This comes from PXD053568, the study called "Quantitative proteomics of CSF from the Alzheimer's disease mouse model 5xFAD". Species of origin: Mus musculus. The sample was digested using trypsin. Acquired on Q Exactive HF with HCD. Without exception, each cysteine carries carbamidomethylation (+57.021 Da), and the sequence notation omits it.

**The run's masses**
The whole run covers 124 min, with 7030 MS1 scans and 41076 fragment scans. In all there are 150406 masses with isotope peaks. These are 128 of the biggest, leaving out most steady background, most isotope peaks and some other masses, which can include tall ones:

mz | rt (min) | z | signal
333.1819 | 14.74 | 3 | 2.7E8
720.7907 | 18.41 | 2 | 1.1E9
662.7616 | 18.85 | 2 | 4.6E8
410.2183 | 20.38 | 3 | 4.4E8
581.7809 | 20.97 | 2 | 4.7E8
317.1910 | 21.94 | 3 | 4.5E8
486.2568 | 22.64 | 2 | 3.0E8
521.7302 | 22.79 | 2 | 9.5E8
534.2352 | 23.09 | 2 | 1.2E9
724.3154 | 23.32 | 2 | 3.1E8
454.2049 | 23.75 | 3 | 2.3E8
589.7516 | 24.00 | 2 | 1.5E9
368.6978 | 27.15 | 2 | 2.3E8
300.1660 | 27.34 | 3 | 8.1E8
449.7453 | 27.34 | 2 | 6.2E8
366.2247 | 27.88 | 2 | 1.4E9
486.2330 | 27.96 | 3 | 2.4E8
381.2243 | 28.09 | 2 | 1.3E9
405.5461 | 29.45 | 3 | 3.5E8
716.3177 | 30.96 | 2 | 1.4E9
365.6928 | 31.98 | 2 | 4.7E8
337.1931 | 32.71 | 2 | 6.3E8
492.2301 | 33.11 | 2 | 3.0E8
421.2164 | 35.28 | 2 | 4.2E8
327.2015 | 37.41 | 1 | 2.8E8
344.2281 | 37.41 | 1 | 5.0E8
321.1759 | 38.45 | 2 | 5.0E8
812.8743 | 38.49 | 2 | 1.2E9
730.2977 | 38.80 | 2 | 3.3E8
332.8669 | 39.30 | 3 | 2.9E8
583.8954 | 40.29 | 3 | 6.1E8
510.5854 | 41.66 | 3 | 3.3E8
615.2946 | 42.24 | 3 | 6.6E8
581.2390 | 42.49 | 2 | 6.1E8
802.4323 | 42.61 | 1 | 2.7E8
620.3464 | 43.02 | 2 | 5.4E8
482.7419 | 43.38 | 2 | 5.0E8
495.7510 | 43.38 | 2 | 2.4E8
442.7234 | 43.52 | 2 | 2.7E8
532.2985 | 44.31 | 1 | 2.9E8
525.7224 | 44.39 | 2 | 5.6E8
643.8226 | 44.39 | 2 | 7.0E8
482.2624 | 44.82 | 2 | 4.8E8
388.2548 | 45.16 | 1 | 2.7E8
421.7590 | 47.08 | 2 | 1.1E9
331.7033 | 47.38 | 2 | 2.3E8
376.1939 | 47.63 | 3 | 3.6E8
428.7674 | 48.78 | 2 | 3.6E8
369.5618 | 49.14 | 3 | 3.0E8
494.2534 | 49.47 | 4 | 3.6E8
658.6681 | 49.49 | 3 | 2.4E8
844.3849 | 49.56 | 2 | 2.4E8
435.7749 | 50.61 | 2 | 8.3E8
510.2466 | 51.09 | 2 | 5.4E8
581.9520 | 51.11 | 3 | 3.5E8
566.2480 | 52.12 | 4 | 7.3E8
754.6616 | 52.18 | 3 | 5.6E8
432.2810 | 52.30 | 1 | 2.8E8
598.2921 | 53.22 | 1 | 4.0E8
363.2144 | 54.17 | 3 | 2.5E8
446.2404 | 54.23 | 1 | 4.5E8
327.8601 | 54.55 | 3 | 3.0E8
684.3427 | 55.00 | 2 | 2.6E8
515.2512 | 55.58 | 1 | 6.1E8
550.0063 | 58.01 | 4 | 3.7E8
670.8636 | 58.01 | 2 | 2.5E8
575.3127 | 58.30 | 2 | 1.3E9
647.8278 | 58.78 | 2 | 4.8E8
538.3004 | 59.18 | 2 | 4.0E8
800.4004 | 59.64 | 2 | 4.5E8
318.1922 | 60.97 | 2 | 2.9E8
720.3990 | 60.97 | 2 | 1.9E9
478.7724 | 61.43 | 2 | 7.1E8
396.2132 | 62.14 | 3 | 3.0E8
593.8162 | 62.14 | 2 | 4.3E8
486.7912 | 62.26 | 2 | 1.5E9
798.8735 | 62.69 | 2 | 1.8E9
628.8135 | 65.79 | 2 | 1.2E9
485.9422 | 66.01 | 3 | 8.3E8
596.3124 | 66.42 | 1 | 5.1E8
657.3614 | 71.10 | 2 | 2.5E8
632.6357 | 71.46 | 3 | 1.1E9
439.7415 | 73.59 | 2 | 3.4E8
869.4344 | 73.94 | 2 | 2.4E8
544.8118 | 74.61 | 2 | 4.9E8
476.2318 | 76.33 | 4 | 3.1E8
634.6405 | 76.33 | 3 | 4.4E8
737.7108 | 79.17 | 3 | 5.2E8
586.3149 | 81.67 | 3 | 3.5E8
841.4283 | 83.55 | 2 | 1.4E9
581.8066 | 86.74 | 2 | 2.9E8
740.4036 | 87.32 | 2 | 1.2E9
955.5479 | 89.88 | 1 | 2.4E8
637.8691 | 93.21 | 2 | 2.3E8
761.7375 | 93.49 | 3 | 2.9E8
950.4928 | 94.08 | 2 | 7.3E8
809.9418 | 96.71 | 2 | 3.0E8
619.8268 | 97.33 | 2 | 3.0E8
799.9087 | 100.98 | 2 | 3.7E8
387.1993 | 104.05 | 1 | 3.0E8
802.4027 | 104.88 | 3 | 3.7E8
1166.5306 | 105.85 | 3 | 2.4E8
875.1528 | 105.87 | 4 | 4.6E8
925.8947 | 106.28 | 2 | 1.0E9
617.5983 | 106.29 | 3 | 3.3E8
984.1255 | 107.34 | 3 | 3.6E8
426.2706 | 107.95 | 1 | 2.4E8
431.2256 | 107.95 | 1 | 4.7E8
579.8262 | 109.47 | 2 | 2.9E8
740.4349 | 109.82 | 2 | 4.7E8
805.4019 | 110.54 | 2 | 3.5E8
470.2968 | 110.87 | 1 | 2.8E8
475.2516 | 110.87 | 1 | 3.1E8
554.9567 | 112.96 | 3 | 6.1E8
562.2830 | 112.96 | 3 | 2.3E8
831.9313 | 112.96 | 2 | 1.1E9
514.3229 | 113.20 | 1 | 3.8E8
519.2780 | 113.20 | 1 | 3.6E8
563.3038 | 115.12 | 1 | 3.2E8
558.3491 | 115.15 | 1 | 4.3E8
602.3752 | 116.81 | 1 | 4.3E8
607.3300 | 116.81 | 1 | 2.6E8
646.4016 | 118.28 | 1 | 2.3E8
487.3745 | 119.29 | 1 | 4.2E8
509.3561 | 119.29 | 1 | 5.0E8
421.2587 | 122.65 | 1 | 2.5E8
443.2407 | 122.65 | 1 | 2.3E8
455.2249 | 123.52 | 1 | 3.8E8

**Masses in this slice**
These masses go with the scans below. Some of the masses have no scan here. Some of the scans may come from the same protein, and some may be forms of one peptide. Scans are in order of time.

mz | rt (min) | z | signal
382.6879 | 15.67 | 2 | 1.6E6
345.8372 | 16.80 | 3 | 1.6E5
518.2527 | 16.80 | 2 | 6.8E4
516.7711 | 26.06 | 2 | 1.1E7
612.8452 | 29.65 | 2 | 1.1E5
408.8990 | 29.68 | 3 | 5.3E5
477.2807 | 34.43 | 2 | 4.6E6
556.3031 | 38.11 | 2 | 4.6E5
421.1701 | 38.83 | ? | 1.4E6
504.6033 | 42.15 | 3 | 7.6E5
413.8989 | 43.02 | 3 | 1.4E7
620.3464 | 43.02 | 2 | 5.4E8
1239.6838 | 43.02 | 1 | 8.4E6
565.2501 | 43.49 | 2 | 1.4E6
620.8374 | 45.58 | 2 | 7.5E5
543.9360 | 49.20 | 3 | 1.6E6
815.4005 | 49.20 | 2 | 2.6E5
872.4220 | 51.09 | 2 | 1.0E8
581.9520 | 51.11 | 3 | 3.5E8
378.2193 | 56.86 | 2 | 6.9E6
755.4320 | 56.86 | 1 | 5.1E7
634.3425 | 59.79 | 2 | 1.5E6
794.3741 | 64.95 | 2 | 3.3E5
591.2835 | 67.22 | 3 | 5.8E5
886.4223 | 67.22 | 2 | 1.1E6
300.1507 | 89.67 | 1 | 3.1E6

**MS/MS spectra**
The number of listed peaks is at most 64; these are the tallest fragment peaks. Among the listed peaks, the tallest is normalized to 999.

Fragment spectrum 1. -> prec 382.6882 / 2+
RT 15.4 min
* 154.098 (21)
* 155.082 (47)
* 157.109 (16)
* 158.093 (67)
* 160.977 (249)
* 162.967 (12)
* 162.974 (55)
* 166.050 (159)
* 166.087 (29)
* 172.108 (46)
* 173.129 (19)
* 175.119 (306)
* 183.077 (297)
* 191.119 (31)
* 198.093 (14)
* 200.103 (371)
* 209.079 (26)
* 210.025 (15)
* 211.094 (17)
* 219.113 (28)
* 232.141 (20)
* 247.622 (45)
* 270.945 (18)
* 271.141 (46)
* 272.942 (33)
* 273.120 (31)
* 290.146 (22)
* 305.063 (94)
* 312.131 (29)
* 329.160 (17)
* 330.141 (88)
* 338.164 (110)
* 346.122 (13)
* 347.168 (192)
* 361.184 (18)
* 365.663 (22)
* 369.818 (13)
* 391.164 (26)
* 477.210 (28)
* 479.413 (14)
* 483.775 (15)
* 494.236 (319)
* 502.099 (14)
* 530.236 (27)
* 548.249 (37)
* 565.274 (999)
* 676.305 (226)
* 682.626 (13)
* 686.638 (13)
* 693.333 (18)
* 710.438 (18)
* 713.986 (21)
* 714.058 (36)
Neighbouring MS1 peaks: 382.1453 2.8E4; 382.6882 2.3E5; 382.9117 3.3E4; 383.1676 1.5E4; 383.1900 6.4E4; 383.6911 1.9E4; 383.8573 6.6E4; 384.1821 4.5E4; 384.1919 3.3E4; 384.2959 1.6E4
Fragment ions:
y1 175.119
y2 290.146
y3 347.168
y4 494.236
y4^2+ 247.622
y5 565.274
y6 693.333
b2 200.103
b3 271.141
y1-H2O 157.109
y1-NH3 158.093
y2-NH3 273.120
y3-H2O 329.160
y3-NH3 330.141
y4-NH3 477.210
y5-NH3 548.249
y6-NH3 676.305
y6-H2O^2+ 338.164
b2-NH3 183.077
a2 172.108
internal AF-CO 191.119
internal AF 219.113
internal AFGD 391.164
Peptide: AQAFGDR
Chance of being right: 99%
Alternative assignments: nothing close
From: Apolipoprotein E (Apoe, P08226)

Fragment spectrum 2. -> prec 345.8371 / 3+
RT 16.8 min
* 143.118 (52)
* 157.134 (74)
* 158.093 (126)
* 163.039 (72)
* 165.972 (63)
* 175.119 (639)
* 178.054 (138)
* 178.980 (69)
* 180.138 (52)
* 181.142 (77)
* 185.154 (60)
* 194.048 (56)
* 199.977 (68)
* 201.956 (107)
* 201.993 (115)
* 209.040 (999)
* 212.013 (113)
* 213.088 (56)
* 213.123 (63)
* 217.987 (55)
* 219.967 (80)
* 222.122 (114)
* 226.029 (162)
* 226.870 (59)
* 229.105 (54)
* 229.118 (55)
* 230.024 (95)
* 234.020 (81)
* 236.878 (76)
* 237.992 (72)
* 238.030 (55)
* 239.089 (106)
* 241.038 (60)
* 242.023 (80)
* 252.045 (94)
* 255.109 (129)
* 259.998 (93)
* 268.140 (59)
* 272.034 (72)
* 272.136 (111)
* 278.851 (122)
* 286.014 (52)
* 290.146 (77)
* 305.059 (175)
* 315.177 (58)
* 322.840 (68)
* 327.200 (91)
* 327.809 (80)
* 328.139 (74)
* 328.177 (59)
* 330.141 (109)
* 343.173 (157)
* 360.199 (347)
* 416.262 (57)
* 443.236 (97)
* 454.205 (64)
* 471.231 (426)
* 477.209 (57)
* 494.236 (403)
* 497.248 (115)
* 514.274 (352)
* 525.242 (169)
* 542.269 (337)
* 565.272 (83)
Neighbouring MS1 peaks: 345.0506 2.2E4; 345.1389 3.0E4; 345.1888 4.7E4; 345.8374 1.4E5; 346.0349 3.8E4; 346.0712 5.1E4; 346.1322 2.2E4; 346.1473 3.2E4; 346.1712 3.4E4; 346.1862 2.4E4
Relative to scan 1, the neutral mass is about 271.13 Da heavier. Shared peaks include scan 1's y1, y2, y4 and y5. Moved by the same mass: that scan's b2 to 471.231 (b4 here), b3 to 542.269 (b5 here).
Fragment ions:
y1 175.119
y2 290.146
y4 494.236
y5 565.272
b2 272.136
b3 343.173
b4 471.231
b5 542.269
y1-NH3 158.093
y3-NH3 330.141
y4-NH3 477.209
b2-NH3 255.109
b4-NH3 454.205
b5-NH3 525.242
a3 315.177
a4 443.236
a5 514.274
Peptide: DRAQAFGDR
Chance of being right: 99%
Alternative assignments: nothing close
From: Apolipoprotein E (Apoe, P08226)

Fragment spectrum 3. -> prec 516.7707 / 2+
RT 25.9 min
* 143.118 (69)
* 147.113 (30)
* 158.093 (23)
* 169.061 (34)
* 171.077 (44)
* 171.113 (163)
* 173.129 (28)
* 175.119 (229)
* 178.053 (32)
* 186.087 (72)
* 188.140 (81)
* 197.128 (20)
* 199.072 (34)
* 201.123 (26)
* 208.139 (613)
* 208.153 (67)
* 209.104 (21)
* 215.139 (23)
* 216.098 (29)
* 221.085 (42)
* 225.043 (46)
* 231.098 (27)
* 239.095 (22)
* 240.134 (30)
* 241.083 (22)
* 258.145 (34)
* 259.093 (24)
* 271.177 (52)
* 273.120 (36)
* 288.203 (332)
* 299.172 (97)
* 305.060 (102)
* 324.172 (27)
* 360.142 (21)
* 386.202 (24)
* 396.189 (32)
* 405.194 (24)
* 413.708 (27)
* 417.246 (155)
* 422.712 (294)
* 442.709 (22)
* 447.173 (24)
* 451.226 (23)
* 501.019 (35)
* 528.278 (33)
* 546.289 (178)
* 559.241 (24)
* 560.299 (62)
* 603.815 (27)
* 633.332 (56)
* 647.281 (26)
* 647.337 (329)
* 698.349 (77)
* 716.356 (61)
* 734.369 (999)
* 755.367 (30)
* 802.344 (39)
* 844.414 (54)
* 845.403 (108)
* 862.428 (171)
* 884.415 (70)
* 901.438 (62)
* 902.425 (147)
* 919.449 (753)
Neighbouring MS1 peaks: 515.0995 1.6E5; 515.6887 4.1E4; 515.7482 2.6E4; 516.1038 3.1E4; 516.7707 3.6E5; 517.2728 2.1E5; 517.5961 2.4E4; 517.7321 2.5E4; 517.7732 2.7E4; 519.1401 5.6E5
Fragment ions:
y1 175.119
y2 288.203
y3 417.246
y4 546.289
y5 647.337
y5^2+ 324.172
y6 734.369
y7 862.428
y8 919.449
b2 171.113
b3 299.172
b4 386.202
y1-NH3 158.093
y4-H2O 528.278
y6-H2O 716.356
y7-H2O 844.414
y7-NH3 845.403
y7-H2O^2+ 422.712
y8-H2O 901.438
y8-NH3 902.425
y8-H2O^2+ 451.226
a2 143.118
a3 271.177
internal GQ 186.087
internal QS 216.098
internal TE 231.098
internal EE-H2O 241.083
internal EE 259.093
internal GQS 273.120
internal TEE 360.142
internal STEE 447.173
Peptide: LGQSTEEIR
Chance of being right: 99%
Alternative assignments: nothing close
From: Apolipoprotein E (Apoe, P08226)

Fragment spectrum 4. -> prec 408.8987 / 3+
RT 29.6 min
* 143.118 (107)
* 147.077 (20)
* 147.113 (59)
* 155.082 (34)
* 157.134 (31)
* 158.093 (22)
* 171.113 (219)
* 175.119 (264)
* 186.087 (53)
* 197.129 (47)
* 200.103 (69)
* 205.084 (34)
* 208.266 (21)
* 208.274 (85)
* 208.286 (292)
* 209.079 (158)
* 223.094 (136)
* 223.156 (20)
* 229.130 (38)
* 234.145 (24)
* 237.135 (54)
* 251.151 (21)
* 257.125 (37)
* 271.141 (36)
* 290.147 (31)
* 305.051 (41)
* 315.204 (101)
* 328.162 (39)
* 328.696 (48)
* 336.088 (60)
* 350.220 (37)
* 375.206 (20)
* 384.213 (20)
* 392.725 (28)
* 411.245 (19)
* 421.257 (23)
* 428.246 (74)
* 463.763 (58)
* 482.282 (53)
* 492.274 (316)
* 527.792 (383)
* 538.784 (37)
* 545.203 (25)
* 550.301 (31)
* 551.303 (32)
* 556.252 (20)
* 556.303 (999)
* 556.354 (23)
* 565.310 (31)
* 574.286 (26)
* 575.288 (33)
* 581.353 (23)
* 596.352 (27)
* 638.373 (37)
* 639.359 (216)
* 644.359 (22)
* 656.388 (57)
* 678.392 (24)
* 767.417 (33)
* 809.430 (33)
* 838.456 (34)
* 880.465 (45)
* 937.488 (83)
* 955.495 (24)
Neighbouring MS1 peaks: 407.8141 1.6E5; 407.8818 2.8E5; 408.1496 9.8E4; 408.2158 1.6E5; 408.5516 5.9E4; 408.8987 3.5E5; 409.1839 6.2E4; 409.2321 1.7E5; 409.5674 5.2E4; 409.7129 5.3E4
Fragment ions:
y1 175.119
y2 290.147
y5 656.388
y5^2+ 328.696
y6^2+ 392.725
y7^2+ 428.246
y8^2+ 463.763
y9^2+ 492.274
y10^2+ 527.792
y11^2+ 556.303
b2 171.113
y1-NH3 158.093
y5-H2O 638.373
y5-NH3 639.359
y6-NH3 767.417
y6-NH3^2+ 384.213
y7-NH3 838.456
a2 143.118
internal GAG 186.087
internal AQ 200.103
internal GAGA 257.125
internal AAQ 271.141
internal GAAQ 328.162
Peptide: LGAGAAQPLRDR
Chance of being right: 99%
Alternative assignments: nothing close
From: Apolipoprotein E (Apoe, P08226)

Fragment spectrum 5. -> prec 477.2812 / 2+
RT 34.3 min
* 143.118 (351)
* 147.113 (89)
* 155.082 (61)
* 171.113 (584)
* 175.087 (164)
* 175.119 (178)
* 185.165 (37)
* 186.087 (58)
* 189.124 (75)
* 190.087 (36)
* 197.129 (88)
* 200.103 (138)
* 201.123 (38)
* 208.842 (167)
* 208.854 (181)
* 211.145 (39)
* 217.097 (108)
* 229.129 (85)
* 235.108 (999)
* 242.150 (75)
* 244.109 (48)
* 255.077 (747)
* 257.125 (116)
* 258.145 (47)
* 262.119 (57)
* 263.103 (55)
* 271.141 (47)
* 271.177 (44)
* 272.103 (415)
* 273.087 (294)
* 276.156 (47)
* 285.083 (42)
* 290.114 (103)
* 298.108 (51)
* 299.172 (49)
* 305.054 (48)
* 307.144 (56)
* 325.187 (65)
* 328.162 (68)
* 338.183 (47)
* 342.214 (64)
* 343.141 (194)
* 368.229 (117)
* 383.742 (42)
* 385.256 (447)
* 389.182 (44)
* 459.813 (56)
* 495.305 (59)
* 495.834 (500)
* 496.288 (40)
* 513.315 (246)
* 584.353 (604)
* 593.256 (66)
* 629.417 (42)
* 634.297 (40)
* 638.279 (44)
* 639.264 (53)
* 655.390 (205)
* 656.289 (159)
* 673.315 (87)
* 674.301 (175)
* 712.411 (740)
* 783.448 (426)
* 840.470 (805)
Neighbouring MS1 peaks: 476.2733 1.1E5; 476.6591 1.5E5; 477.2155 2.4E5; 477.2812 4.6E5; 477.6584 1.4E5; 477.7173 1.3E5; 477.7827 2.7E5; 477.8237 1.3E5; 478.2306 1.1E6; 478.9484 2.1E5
Compared with scan 4, the neutral mass is about 271.13 Da lighter. Shared peaks include scan 4's b2 and y1. Shifted by that mass: that scan's y5 to 385.256 (y3 here).
Fragment ions:
y1 175.119
y3 385.256
y4 513.315
y5 584.353
y6 655.390
y7 712.411
y8 783.448
y9 840.470
b2 171.113
b3 242.150
b4 299.172
y2-NH3 271.177
y3-NH3 368.229
y4-H2O 495.305
y4-NH3 496.288
a2 143.118
internal GAG 186.087
internal AQ 200.103
internal PL 211.145
internal GAGA 257.125
internal AAQ 271.141
internal GAAQ 328.162
Peptide: LGAGAAQPLR
Chance of being right: 99%
Alternative assignments: nothing close
From: Apolipoprotein E (Apoe, P08226)

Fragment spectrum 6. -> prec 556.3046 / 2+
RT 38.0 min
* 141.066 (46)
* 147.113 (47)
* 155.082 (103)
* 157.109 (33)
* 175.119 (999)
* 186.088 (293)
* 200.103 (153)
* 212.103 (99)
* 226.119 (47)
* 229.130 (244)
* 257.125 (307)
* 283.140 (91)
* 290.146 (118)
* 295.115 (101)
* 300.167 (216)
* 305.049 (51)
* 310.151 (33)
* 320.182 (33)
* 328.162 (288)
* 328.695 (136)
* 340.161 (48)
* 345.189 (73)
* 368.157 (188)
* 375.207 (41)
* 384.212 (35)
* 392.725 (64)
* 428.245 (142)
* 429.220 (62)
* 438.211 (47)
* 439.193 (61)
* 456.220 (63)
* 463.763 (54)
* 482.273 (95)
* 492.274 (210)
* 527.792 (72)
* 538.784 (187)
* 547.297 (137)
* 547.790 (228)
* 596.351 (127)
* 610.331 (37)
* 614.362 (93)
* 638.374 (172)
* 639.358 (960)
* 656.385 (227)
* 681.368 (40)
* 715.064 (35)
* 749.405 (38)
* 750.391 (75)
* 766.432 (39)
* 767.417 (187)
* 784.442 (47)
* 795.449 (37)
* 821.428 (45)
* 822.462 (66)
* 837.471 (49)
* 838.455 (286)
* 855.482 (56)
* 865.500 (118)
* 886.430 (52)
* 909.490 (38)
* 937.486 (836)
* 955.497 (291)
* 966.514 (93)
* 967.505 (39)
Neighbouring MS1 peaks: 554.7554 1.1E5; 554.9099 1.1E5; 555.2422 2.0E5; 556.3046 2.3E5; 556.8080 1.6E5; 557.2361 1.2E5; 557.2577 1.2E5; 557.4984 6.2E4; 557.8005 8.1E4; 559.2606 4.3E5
Compared with scan 4, this peptide measures about 113.08 Da lighter. Shared peaks include that scan's y2, y5, y5^2+, y6^2+, y7^2+, y8^2+, y9^2+ and y10^2+.
Fragment ions:
y1 175.119
y2 290.146
y5 656.385
y5^2+ 328.695
y6 784.442
y6^2+ 392.725
y7 855.482
y7^2+ 428.245
y8^2+ 463.763
y9^2+ 492.274
y10^2+ 527.792
b3 186.088
b4 257.125
b5 328.162
b6 456.220
b9 822.462
b10 937.486
y1-H2O 157.109
y3-NH3 429.220
y5-H2O 638.374
y5-NH3 639.358
y5-NH3^2+ 320.182
y6-H2O 766.432
y6-NH3 767.417
y6-NH3^2+ 384.212
y7-H2O 837.471
y7-NH3 838.455
y8-NH3 909.490
y9-NH3 966.514
b5-H2O 310.151
b6-H2O 438.211
b6-NH3 439.193
a4 229.130
a5 300.167
precursor-H2O^2+ 547.297
precursor-NH3^2+ 547.790
internal AQ 200.103
internal QP 226.119
internal PLRD 482.273
Peptide: GAGAAQPLRDR
Chance of being right: 99%
Alternative assignments: nothing close
From: Apolipoprotein E (Apoe, P08226)

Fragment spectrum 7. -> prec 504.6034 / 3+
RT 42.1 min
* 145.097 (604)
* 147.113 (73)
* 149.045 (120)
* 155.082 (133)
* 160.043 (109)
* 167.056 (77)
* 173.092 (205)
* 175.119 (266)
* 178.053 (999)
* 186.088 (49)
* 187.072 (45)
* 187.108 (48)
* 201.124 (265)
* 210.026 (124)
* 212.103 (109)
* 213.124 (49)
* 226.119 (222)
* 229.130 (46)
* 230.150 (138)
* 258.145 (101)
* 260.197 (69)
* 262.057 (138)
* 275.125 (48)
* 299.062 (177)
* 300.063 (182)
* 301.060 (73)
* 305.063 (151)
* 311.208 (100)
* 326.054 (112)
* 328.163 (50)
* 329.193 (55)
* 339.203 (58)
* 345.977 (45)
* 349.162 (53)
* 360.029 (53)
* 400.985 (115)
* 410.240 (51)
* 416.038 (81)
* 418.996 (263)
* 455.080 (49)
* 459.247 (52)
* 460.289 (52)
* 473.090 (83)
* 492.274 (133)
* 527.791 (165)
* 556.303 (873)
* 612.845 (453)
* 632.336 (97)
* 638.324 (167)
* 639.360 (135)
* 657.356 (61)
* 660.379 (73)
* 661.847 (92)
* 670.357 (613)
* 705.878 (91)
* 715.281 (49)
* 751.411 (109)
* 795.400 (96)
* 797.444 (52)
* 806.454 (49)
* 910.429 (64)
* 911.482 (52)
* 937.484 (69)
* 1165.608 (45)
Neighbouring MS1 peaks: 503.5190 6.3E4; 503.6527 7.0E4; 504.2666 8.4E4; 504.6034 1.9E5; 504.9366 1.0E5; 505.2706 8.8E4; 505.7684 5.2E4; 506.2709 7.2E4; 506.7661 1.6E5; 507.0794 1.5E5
Compared with scan 4, this peptide measures about 287.11 Da heavier. Recurring here: that scan's y1, y9^2+, y10^2+ and y11^2+.
Fragment ions:
y1 175.119
y9^2+ 492.274
y10^2+ 527.791
y11^2+ 556.303
y12^2+ 612.845
y13^2+ 670.357
y14^2+ 705.878
b2 173.092
y5-NH3 639.360
y13-NH3^2+ 661.847
b2-H2O 155.082
a2 145.097
internal GAG 186.088
internal GAAQ 328.163
internal QPL 339.203
internal AQPL 410.240
Peptide: TAN(deam)LGAGAAQPLRDR
Chance of being right: 99%
Alternative assignments: nothing close
From: Apolipoprotein E (Apoe, P08226)

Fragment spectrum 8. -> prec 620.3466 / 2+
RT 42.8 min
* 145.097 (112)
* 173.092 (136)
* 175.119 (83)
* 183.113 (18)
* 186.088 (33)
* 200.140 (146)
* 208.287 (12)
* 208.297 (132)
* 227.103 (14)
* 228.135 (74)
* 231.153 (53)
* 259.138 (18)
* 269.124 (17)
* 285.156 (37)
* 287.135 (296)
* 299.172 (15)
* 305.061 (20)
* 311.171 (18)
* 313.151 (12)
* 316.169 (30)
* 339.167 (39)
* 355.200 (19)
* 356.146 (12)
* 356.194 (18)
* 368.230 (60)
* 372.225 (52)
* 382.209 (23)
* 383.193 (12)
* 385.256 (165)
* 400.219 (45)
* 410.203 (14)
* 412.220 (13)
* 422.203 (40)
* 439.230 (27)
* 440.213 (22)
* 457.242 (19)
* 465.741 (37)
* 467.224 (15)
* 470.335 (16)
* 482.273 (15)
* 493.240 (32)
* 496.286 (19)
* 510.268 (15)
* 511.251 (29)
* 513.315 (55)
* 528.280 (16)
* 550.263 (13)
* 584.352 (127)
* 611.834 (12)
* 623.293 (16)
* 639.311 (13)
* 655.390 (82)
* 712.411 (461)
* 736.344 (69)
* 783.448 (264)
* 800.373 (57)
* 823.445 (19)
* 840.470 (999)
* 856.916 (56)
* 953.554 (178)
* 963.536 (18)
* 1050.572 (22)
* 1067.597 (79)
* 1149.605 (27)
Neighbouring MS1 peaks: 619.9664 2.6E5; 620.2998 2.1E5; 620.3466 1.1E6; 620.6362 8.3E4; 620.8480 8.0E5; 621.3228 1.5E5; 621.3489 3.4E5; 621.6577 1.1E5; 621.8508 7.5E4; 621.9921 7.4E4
Compared with scan 5, this peptide measures about 286.13 Da heavier. Shared peaks include that scan's y1, y3, y4, y5, y6, y7, y8 and y9. Shifted by that mass: scan 5's b2 to 457.242 (b5 here), b3 to 528.280 (b6 here).
Fragment ions:
y1 175.119
y3 385.256
y4 513.315
y5 584.352
y6 655.390
y7 712.411
y8 783.448
y9 840.470
y10 953.554
y11 1067.597
b2 173.092
b3 287.135
b4 400.219
b5 457.242
b6 528.280
y3-NH3 368.230
y4-NH3 496.286
y9-NH3 823.445
y11-NH3 1050.572
b3-H2O 269.124
b4-H2O 382.209
b4-NH3 383.193
b5-H2O 439.230
b5-NH3 440.213
b6-H2O 510.268
b6-NH3 511.251
b8-NH3 639.311
a2 145.097
a3 259.138
a4 372.225
precursor-NH3^2+ 611.834
internal AN 186.088
internal NL-CO 200.140
internal NL 228.135
internal NLG 285.156
internal ANL 299.172
internal ANLG 356.194
Peptide: TANLGAGAAQPLR
Chance of being right: 99%
Alternative assignments: nothing close
From: Apolipoprotein E (Apoe, P08226)

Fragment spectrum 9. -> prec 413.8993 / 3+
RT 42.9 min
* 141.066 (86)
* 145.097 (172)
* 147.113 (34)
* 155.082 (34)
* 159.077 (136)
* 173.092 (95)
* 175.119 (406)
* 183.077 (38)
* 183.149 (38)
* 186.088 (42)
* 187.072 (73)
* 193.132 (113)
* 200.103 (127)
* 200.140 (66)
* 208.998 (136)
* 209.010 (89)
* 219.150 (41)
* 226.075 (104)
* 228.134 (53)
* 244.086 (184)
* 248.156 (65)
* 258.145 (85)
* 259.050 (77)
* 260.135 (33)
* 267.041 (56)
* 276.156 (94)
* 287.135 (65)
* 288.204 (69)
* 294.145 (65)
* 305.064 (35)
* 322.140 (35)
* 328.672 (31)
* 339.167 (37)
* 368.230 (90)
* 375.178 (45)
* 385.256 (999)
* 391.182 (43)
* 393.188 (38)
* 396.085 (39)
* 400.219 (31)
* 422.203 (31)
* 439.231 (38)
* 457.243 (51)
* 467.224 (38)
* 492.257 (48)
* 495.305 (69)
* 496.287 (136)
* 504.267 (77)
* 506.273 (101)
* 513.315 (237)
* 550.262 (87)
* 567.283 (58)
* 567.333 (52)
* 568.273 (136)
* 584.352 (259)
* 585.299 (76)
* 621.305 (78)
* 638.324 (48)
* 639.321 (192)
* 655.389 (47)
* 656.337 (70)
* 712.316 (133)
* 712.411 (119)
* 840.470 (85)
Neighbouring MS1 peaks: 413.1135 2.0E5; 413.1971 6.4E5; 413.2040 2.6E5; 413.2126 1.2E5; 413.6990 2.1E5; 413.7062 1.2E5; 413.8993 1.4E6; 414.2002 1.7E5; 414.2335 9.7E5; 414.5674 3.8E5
Same neutral mass as scan 8, at another charge and at about the same time. The peaks in common include scan 8's b5, y1, y3, y4, y5, y6, y7 and y9.
Fragment ions:
y1 175.119
y2 288.204
y3 385.256
y3^2+ 193.132
y4 513.315
y5 584.352
y6 655.389
y7 712.411
y9 840.470
b2 173.092
b3 287.135
b4 400.219
b5 457.243
b7 585.299
b8 656.337
y3-NH3 368.230
y4-H2O 495.305
y4-NH3 496.287
b2-H2O 155.082
b5-H2O 439.231
b7-NH3 568.273
b8-H2O 638.324
a2 145.097
internal AN 186.088
internal AQ 200.103
internal NL-CO 200.140
internal NL 228.134
Peptide: TANLGAGAAQPLR
Chance of being right: 99%
Alternative assignments: nothing close
From: Apolipoprotein E (Apoe, P08226)

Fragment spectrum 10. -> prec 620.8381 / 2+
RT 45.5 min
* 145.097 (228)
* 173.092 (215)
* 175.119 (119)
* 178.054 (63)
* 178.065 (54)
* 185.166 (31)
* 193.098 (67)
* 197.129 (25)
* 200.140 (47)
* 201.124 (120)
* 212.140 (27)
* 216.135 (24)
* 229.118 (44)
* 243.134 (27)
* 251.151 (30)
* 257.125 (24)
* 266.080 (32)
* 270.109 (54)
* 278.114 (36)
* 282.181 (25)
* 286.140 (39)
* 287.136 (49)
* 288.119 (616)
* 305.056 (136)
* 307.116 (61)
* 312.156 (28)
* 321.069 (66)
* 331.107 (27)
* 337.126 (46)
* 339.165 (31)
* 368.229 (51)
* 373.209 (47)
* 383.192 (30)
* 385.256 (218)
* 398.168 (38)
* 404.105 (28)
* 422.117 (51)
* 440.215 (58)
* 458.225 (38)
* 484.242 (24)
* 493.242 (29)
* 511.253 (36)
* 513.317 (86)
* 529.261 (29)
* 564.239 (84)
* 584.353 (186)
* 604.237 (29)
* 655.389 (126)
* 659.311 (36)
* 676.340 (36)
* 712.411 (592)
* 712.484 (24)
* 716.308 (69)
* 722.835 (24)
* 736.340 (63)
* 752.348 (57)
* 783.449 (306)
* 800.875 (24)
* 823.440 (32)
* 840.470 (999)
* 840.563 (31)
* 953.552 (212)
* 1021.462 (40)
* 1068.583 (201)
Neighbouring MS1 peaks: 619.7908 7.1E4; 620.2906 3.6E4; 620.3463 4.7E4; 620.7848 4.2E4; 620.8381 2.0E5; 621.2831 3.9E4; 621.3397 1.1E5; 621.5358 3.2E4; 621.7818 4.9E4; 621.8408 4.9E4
Against scan 8, this peptide measures about 0.98 Da heavier. Shared peaks include scan 8's y3, y4, y5, y6, y7, y8, y9 and y10. Shifted by that mass: that scan's b3 to 288.119, b5 to 458.225, b6 to 529.261, y11 to 1068.583.
Fragment ions:
y1 175.119
y3 385.256
y4 513.317
y5 584.353
y6 655.389
y7 712.411
y8 783.449
y9 840.470
y10 953.552
y11 1068.583
b2 173.092
b3 288.119
b5 458.225
b6 529.261
y3-NH3 368.229
y9-NH3 823.440
b3-H2O 270.109
b4-H2O 383.192
b5-H2O 440.215
b6-H2O 511.253
a2 145.097
internal N(deam)L-CO 201.124
internal N(deam)L 229.118
internal GAGA 257.125
internal N(deam)LG 286.140
Peptide: TAN(deam)LGAGAAQPLR
Chance of being right: 99%
Alternative assignments: nothing close
From: Apolipoprotein E (Apoe, P08226)

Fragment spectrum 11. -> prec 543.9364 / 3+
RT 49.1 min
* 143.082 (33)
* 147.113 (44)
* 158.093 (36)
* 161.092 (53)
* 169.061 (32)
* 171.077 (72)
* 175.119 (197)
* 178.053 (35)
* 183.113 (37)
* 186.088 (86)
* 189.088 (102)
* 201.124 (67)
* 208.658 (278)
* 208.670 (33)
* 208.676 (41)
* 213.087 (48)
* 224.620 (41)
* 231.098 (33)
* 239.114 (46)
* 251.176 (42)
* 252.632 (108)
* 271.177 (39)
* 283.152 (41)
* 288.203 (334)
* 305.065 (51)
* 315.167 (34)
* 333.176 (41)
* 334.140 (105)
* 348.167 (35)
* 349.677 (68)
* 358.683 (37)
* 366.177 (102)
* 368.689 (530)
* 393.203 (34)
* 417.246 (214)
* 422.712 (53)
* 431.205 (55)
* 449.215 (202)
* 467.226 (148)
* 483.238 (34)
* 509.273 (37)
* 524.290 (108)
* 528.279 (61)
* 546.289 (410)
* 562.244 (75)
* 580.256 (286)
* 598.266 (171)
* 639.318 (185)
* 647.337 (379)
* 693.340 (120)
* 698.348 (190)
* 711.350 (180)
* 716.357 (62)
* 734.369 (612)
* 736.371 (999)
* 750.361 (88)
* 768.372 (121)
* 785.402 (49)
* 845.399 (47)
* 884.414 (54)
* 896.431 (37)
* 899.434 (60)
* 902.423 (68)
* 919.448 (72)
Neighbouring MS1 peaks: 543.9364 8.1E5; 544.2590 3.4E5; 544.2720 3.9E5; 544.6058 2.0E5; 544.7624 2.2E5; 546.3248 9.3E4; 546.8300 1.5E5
Against scan 3, the neutral mass is about 597.26 Da heavier. Recurring here: scan 3's y1, y2, y3, y4, y5, y6 and y8. Shifted by that mass: scan 3's b2 to 768.372 (b7 here), b3 to 896.431 (b8 here).
Fragment ions:
y1 175.119
y2 288.203
y3 417.246
y4 546.289
y5 647.337
y6 734.369
y8 919.448
b3 366.177
b4 467.226
b5 598.266
b6 711.350
b7 768.372
b8 896.431
y1-NH3 158.093
y2-NH3 271.177
y4-H2O 528.279
y5-H2O^2+ 315.167
y6-H2O 716.357
y6-H2O^2+ 358.683
y7-NH3 845.399
y7-H2O^2+ 422.712
y8-NH3 902.423
b3-H2O 348.167
b4-H2O 449.215
b5-H2O 580.256
b6-H2O 693.340
b7-H2O 750.361
a2 201.124
internal ST-CO 161.092
internal ST-H2O 171.077
internal GQ 186.088
internal ST 189.088
internal TE-H2O 213.087
internal TE 231.098
internal HT 239.114
internal HTML 483.238
Peptide: EVHTMLGQSTEEIR
Chance of being right: 99%
Alternative assignments: nothing close
From: Apolipoprotein E (Apoe, P08226)

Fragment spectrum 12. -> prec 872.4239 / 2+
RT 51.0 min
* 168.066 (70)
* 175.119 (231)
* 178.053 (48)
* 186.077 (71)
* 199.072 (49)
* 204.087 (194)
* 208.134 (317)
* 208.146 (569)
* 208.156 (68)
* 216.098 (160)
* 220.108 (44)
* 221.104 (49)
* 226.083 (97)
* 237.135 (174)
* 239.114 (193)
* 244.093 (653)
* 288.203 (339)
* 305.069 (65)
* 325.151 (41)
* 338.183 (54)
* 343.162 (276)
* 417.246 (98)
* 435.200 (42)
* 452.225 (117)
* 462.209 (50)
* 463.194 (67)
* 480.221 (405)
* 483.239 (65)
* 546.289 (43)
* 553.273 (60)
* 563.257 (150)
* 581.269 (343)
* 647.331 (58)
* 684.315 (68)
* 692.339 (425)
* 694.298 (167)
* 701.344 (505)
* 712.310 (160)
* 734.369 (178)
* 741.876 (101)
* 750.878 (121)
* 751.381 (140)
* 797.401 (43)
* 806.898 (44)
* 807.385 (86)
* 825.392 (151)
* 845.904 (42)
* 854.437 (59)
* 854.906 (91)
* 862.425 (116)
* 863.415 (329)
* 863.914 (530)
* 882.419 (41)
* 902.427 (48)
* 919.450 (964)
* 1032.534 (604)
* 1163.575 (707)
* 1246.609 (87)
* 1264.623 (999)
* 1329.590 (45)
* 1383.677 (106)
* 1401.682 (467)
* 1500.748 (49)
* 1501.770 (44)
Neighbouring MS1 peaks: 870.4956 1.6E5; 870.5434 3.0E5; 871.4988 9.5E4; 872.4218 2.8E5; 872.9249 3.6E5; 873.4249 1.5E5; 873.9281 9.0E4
Compared with scan 11, the neutral mass is about 114.05 Da heavier. Recurring here: scan 11's y1, y2, y3, y4, y5, y6 and y8. Shifted by that mass: scan 11's b3 to 480.221 (b4 here), b4 to 581.269 (b5 here), b5 to 712.310 (b6 here), b6 to 825.392 (b7 here), b7 to 882.419 (b8 here).
Fragment ions:
y1 175.119
y2 288.203
y3 417.246
y4 546.289
y5 647.331
y6 734.369
y7 862.425
y8 919.450
y9 1032.534
y10 1163.575
y11 1264.623
y12 1401.682
y12^2+ 701.344
y13 1500.748
y13^2+ 750.878
b2 244.093
b3 343.162
b4 480.221
b5 581.269
b6 712.310
b7 825.392
b8 882.419
y8-NH3 902.427
y11-H2O 1246.609
y12-H2O 1383.677
y12-H2O^2+ 692.339
y13-H2O^2+ 741.876
b2-H2O 226.083
b3-H2O 325.151
b4-H2O 462.209
b4-NH3 463.194
b5-H2O 563.257
b6-H2O 694.298
b7-H2O 807.385
a2 216.098
a4 452.225
a5 553.273
a6 684.315
a7 797.401
precursor-H2O^2+ 863.415
precursor-NH3^2+ 863.914
internal HT-H2O 221.104
internal VH 237.135
internal HT 239.114
internal VHT 338.183
internal HTML 483.239
y13^2+ isotope 751.381
Peptide: NEVHTMLGQSTEEIR
Chance of being right: 99%
Alternative assignments: nothing close
From: Apolipoprotein E (Apoe, P08226)

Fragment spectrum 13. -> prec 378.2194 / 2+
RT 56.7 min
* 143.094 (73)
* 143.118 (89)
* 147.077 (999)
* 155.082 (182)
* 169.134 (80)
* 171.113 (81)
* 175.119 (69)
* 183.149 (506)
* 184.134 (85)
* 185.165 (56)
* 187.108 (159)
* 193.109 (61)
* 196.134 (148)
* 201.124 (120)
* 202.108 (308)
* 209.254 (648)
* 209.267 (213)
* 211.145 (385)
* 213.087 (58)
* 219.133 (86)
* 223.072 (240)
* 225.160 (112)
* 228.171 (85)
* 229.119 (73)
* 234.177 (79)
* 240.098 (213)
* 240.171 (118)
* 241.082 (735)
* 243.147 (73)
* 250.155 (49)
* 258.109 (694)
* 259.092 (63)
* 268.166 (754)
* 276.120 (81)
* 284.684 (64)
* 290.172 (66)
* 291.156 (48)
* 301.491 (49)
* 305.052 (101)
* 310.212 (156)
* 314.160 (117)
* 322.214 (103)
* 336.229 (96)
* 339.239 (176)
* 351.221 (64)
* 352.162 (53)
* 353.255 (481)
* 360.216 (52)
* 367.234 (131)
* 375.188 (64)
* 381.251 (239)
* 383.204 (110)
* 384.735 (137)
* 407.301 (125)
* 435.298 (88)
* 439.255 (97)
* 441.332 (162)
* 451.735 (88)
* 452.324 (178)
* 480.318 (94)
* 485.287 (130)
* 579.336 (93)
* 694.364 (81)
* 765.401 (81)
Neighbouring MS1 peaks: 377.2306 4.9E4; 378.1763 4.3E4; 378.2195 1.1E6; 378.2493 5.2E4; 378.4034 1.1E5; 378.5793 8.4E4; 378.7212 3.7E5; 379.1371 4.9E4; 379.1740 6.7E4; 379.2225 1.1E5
Fragment ions:
y1 147.077
y2 276.120
y3 375.188
b2 171.113
b3 268.166
b4 381.251
b5 480.318
y2-H2O 258.109
y2-NH3 259.092
b3-H2O 250.155
a2 143.118
a3 240.171
a4 353.255
a5 452.324
internal PLV 310.212
internal GPLV 367.234
internal PLVE 439.255
Peptide: LGPLVEQ
Chance of being right: 95%
Alternative assignments: nothing close
From: Apolipoprotein E (Apoe, P08226)

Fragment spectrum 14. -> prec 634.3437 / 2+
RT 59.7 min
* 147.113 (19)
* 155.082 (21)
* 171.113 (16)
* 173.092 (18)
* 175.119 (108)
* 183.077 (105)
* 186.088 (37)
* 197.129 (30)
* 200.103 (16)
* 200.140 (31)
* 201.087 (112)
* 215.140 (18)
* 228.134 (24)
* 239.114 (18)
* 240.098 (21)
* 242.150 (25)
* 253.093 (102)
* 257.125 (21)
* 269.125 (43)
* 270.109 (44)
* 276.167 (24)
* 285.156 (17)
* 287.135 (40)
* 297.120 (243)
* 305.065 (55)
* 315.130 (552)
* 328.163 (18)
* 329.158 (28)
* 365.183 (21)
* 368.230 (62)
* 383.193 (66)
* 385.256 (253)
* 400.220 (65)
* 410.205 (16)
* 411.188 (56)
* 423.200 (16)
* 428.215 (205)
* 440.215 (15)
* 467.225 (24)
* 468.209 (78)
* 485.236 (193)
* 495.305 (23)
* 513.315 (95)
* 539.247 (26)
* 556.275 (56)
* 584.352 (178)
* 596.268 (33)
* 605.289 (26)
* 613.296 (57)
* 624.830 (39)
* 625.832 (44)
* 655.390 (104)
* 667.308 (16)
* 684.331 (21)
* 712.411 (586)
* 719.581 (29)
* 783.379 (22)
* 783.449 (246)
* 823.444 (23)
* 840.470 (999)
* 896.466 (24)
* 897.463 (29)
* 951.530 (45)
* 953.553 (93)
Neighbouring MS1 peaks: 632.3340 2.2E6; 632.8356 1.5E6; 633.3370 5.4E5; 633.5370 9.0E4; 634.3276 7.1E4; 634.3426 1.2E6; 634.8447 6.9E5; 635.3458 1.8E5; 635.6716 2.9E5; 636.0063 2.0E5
Compared with scan 8, this peptide measures about 27.99 Da heavier. Shared peaks include that scan's y3, y4, y5, y6, y7, y8, y9 and y10. Moved by the same mass: scan 8's b2 to 201.087, b3 to 315.130, b4 to 428.215, b5 to 485.236, b6 to 556.275.
Fragment ions:
y1 175.119
y3 385.256
y4 513.315
y5 584.352
y6 655.390
y7 712.411
y8 783.449
y9 840.470
y10 953.553
b2 201.087
b3 315.130
b4 428.215
b5 485.236
b6 556.275
b7 613.296
b8 684.331
y3-NH3 368.230
y4-H2O 495.305
y9-NH3 823.444
b2-H2O 183.077
b3-H2O 297.120
b4-H2O 410.205
b4-NH3 411.188
b5-H2O 467.225
b5-NH3 468.209
b6-NH3 539.247
b7-NH3 596.268
b8-NH3 667.308
a2 173.092
a3 287.135
a4 400.220
precursor-NH3^2+ 625.832
internal LG 171.113
internal AN 186.088
internal AQ 200.103
internal NL-CO 200.140
internal NL 228.134
internal LGA 242.150
internal GAGA 257.125
internal NLG 285.156
internal GAAQ 328.163
Peptide: (fo)-TANLGAGAAQPLR
Chance of being right: 80%
Alternative assignments: T(fo)ANLGAGAAQPLR (5%)
Too few site-determining ions to place the modification firmly.
From: Apolipoprotein E (Apoe, P08226)

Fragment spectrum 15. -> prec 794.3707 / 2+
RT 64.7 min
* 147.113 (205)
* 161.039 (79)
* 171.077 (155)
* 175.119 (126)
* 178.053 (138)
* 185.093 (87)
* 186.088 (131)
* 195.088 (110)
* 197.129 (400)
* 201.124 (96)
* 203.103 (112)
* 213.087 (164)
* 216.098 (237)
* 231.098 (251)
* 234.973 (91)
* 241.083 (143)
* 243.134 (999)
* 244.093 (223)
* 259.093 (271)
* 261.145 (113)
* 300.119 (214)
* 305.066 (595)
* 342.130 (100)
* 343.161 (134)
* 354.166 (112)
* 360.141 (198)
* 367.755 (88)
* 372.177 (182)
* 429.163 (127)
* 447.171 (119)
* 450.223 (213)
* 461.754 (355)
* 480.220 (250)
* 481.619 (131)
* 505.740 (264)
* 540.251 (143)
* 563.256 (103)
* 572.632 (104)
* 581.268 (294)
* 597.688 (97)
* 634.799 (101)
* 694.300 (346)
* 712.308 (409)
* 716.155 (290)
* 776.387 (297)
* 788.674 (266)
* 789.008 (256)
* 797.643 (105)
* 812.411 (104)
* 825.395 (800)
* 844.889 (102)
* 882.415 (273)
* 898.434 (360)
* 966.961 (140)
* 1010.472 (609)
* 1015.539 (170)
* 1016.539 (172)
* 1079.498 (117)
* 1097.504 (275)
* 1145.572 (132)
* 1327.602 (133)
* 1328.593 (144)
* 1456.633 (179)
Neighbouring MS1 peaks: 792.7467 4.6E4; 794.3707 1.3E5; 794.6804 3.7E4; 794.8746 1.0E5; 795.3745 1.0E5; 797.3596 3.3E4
Against scan 12, the neutral mass is about 156.11 Da lighter. Shared peaks include that scan's b2, b3, b4, b5, b6, b7 and b8. Shifted by that mass: scan 12's y3 to 261.145 (y2 here).
Fragment ions:
y2 261.145
b2 244.093
b3 343.161
b4 480.220
b5 581.268
b6 712.308
b7 825.395
b8 882.415
b9 1010.472
b9^2+ 505.740
b10 1097.504
b12 1327.602
b13 1456.633
y2-H2O 243.134
y3-H2O 372.177
b5-H2O 563.256
b6-H2O 694.300
b10-H2O 1079.498
b10-H2O^2+ 540.251
a2 216.098
internal GQ 186.088
internal TE-CO 203.103
internal TE-H2O 213.087
internal TE 231.098
internal EE-H2O 241.083
internal EE 259.093
internal TEE-H2O 342.130
internal TEE 360.141
internal STEE 447.171
Peptide: NEVHTMLGQSTEEI
Chance of being right: 99%
Alternative assignments: nothing close
From: Apolipoprotein E (Apoe, P08226)

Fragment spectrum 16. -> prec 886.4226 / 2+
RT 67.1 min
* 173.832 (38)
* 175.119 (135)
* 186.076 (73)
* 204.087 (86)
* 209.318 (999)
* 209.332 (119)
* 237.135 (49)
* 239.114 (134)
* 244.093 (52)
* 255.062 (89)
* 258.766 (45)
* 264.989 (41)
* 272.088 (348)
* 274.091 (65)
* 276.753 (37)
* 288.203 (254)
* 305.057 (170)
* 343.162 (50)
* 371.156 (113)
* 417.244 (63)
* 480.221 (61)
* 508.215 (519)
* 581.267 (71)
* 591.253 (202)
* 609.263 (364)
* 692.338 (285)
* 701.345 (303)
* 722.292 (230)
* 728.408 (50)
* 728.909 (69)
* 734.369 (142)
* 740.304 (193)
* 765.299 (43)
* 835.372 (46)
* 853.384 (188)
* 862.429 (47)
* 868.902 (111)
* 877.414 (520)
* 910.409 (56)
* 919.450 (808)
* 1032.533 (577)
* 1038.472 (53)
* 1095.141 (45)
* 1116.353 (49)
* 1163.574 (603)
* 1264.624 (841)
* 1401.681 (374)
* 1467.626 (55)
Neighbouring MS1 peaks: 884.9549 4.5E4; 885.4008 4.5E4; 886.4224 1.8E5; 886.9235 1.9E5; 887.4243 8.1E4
Against scan 12, the neutral mass is about 28.00 Da heavier. Shared peaks include that scan's y6, y7, y8, y9, y10, y11, y12 and y12^2+. Moved by the same mass: scan 12's b2 to 272.088, b3 to 371.156, b4 to 508.215, b5 to 609.263, b6 to 740.304.
Fragment ions:
y1 175.119
y2 288.203
y3 417.244
y6 734.369
y7 862.429
y8 919.450
y9 1032.533
y10 1163.574
y11 1264.624
y12 1401.681
y12^2+ 701.345
b2 272.088
b3 371.156
b4 508.215
b5 609.263
b6 740.304
b7 853.384
b8 910.409
b9 1038.472
y12-H2O^2+ 692.338
b2-NH3 255.062
b5-H2O 591.253
b6-H2O 722.292
b7-H2O 835.372
a2 244.093
a3 343.162
a4 480.221
a5 581.267
precursor-H2O^2+ 877.414
internal VH 237.135
internal HT 239.114
Peptide: (fo)-NEVHTMLGQSTEEIR
Chance of being right: 90%
Alternative assignments: nothing close
From: Apolipoprotein E (Apoe, P08226)

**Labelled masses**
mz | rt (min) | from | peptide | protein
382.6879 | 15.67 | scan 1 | AQAFGDR | Apoe
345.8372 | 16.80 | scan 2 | DRAQAFGDR | Apoe
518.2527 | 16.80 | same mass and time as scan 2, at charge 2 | DRAQAFGDR | Apoe
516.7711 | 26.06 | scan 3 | LGQSTEEIR | Apoe
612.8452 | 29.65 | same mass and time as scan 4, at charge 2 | LGAGAAQPLRDR | Apoe
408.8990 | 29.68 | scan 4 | LGAGAAQPLRDR | Apoe
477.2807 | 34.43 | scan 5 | LGAGAAQPLR | Apoe
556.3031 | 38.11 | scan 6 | GAGAAQPLRDR | Apoe
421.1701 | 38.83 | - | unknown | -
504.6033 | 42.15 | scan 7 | TAN(deam)LGAGAAQPLRDR | Apoe
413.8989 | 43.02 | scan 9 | TANLGAGAAQPLR | Apoe
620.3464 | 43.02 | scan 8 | TANLGAGAAQPLR | Apoe
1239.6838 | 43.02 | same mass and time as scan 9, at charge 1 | TANLGAGAAQPLR | Apoe
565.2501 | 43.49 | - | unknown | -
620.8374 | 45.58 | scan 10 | TAN(deam)LGAGAAQPLR | Apoe
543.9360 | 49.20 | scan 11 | EVHTMLGQSTEEIR | Apoe
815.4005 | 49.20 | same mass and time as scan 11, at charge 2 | EVHTMLGQSTEEIR | Apoe
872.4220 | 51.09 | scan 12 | NEVHTMLGQSTEEIR | Apoe
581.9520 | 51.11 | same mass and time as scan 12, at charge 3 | NEVHTMLGQSTEEIR | Apoe
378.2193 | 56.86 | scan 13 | LGPLVEQ | Apoe
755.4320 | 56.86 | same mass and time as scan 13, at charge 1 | LGPLVEQ | Apoe
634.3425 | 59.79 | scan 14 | (fo)-TANLGAGAAQPLR (site uncertain) | Apoe
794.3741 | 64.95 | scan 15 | NEVHTMLGQSTEEI | Apoe
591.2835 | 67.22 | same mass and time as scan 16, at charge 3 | (fo)-NEVHTMLGQSTEEIR | Apoe
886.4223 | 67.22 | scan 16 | (fo)-NEVHTMLGQSTEEIR | Apoe
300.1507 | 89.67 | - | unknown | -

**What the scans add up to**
- Scans 1, 2, 3, 4, 5, 6, 7, 8, 9, 10, 11, 12, 13, 14, 15 and 16: 12 peptides of Apolipoprotein E (Apoe, P08226). These scans cover residues 130-144, 191-197 and 202-223 of its 311 residues.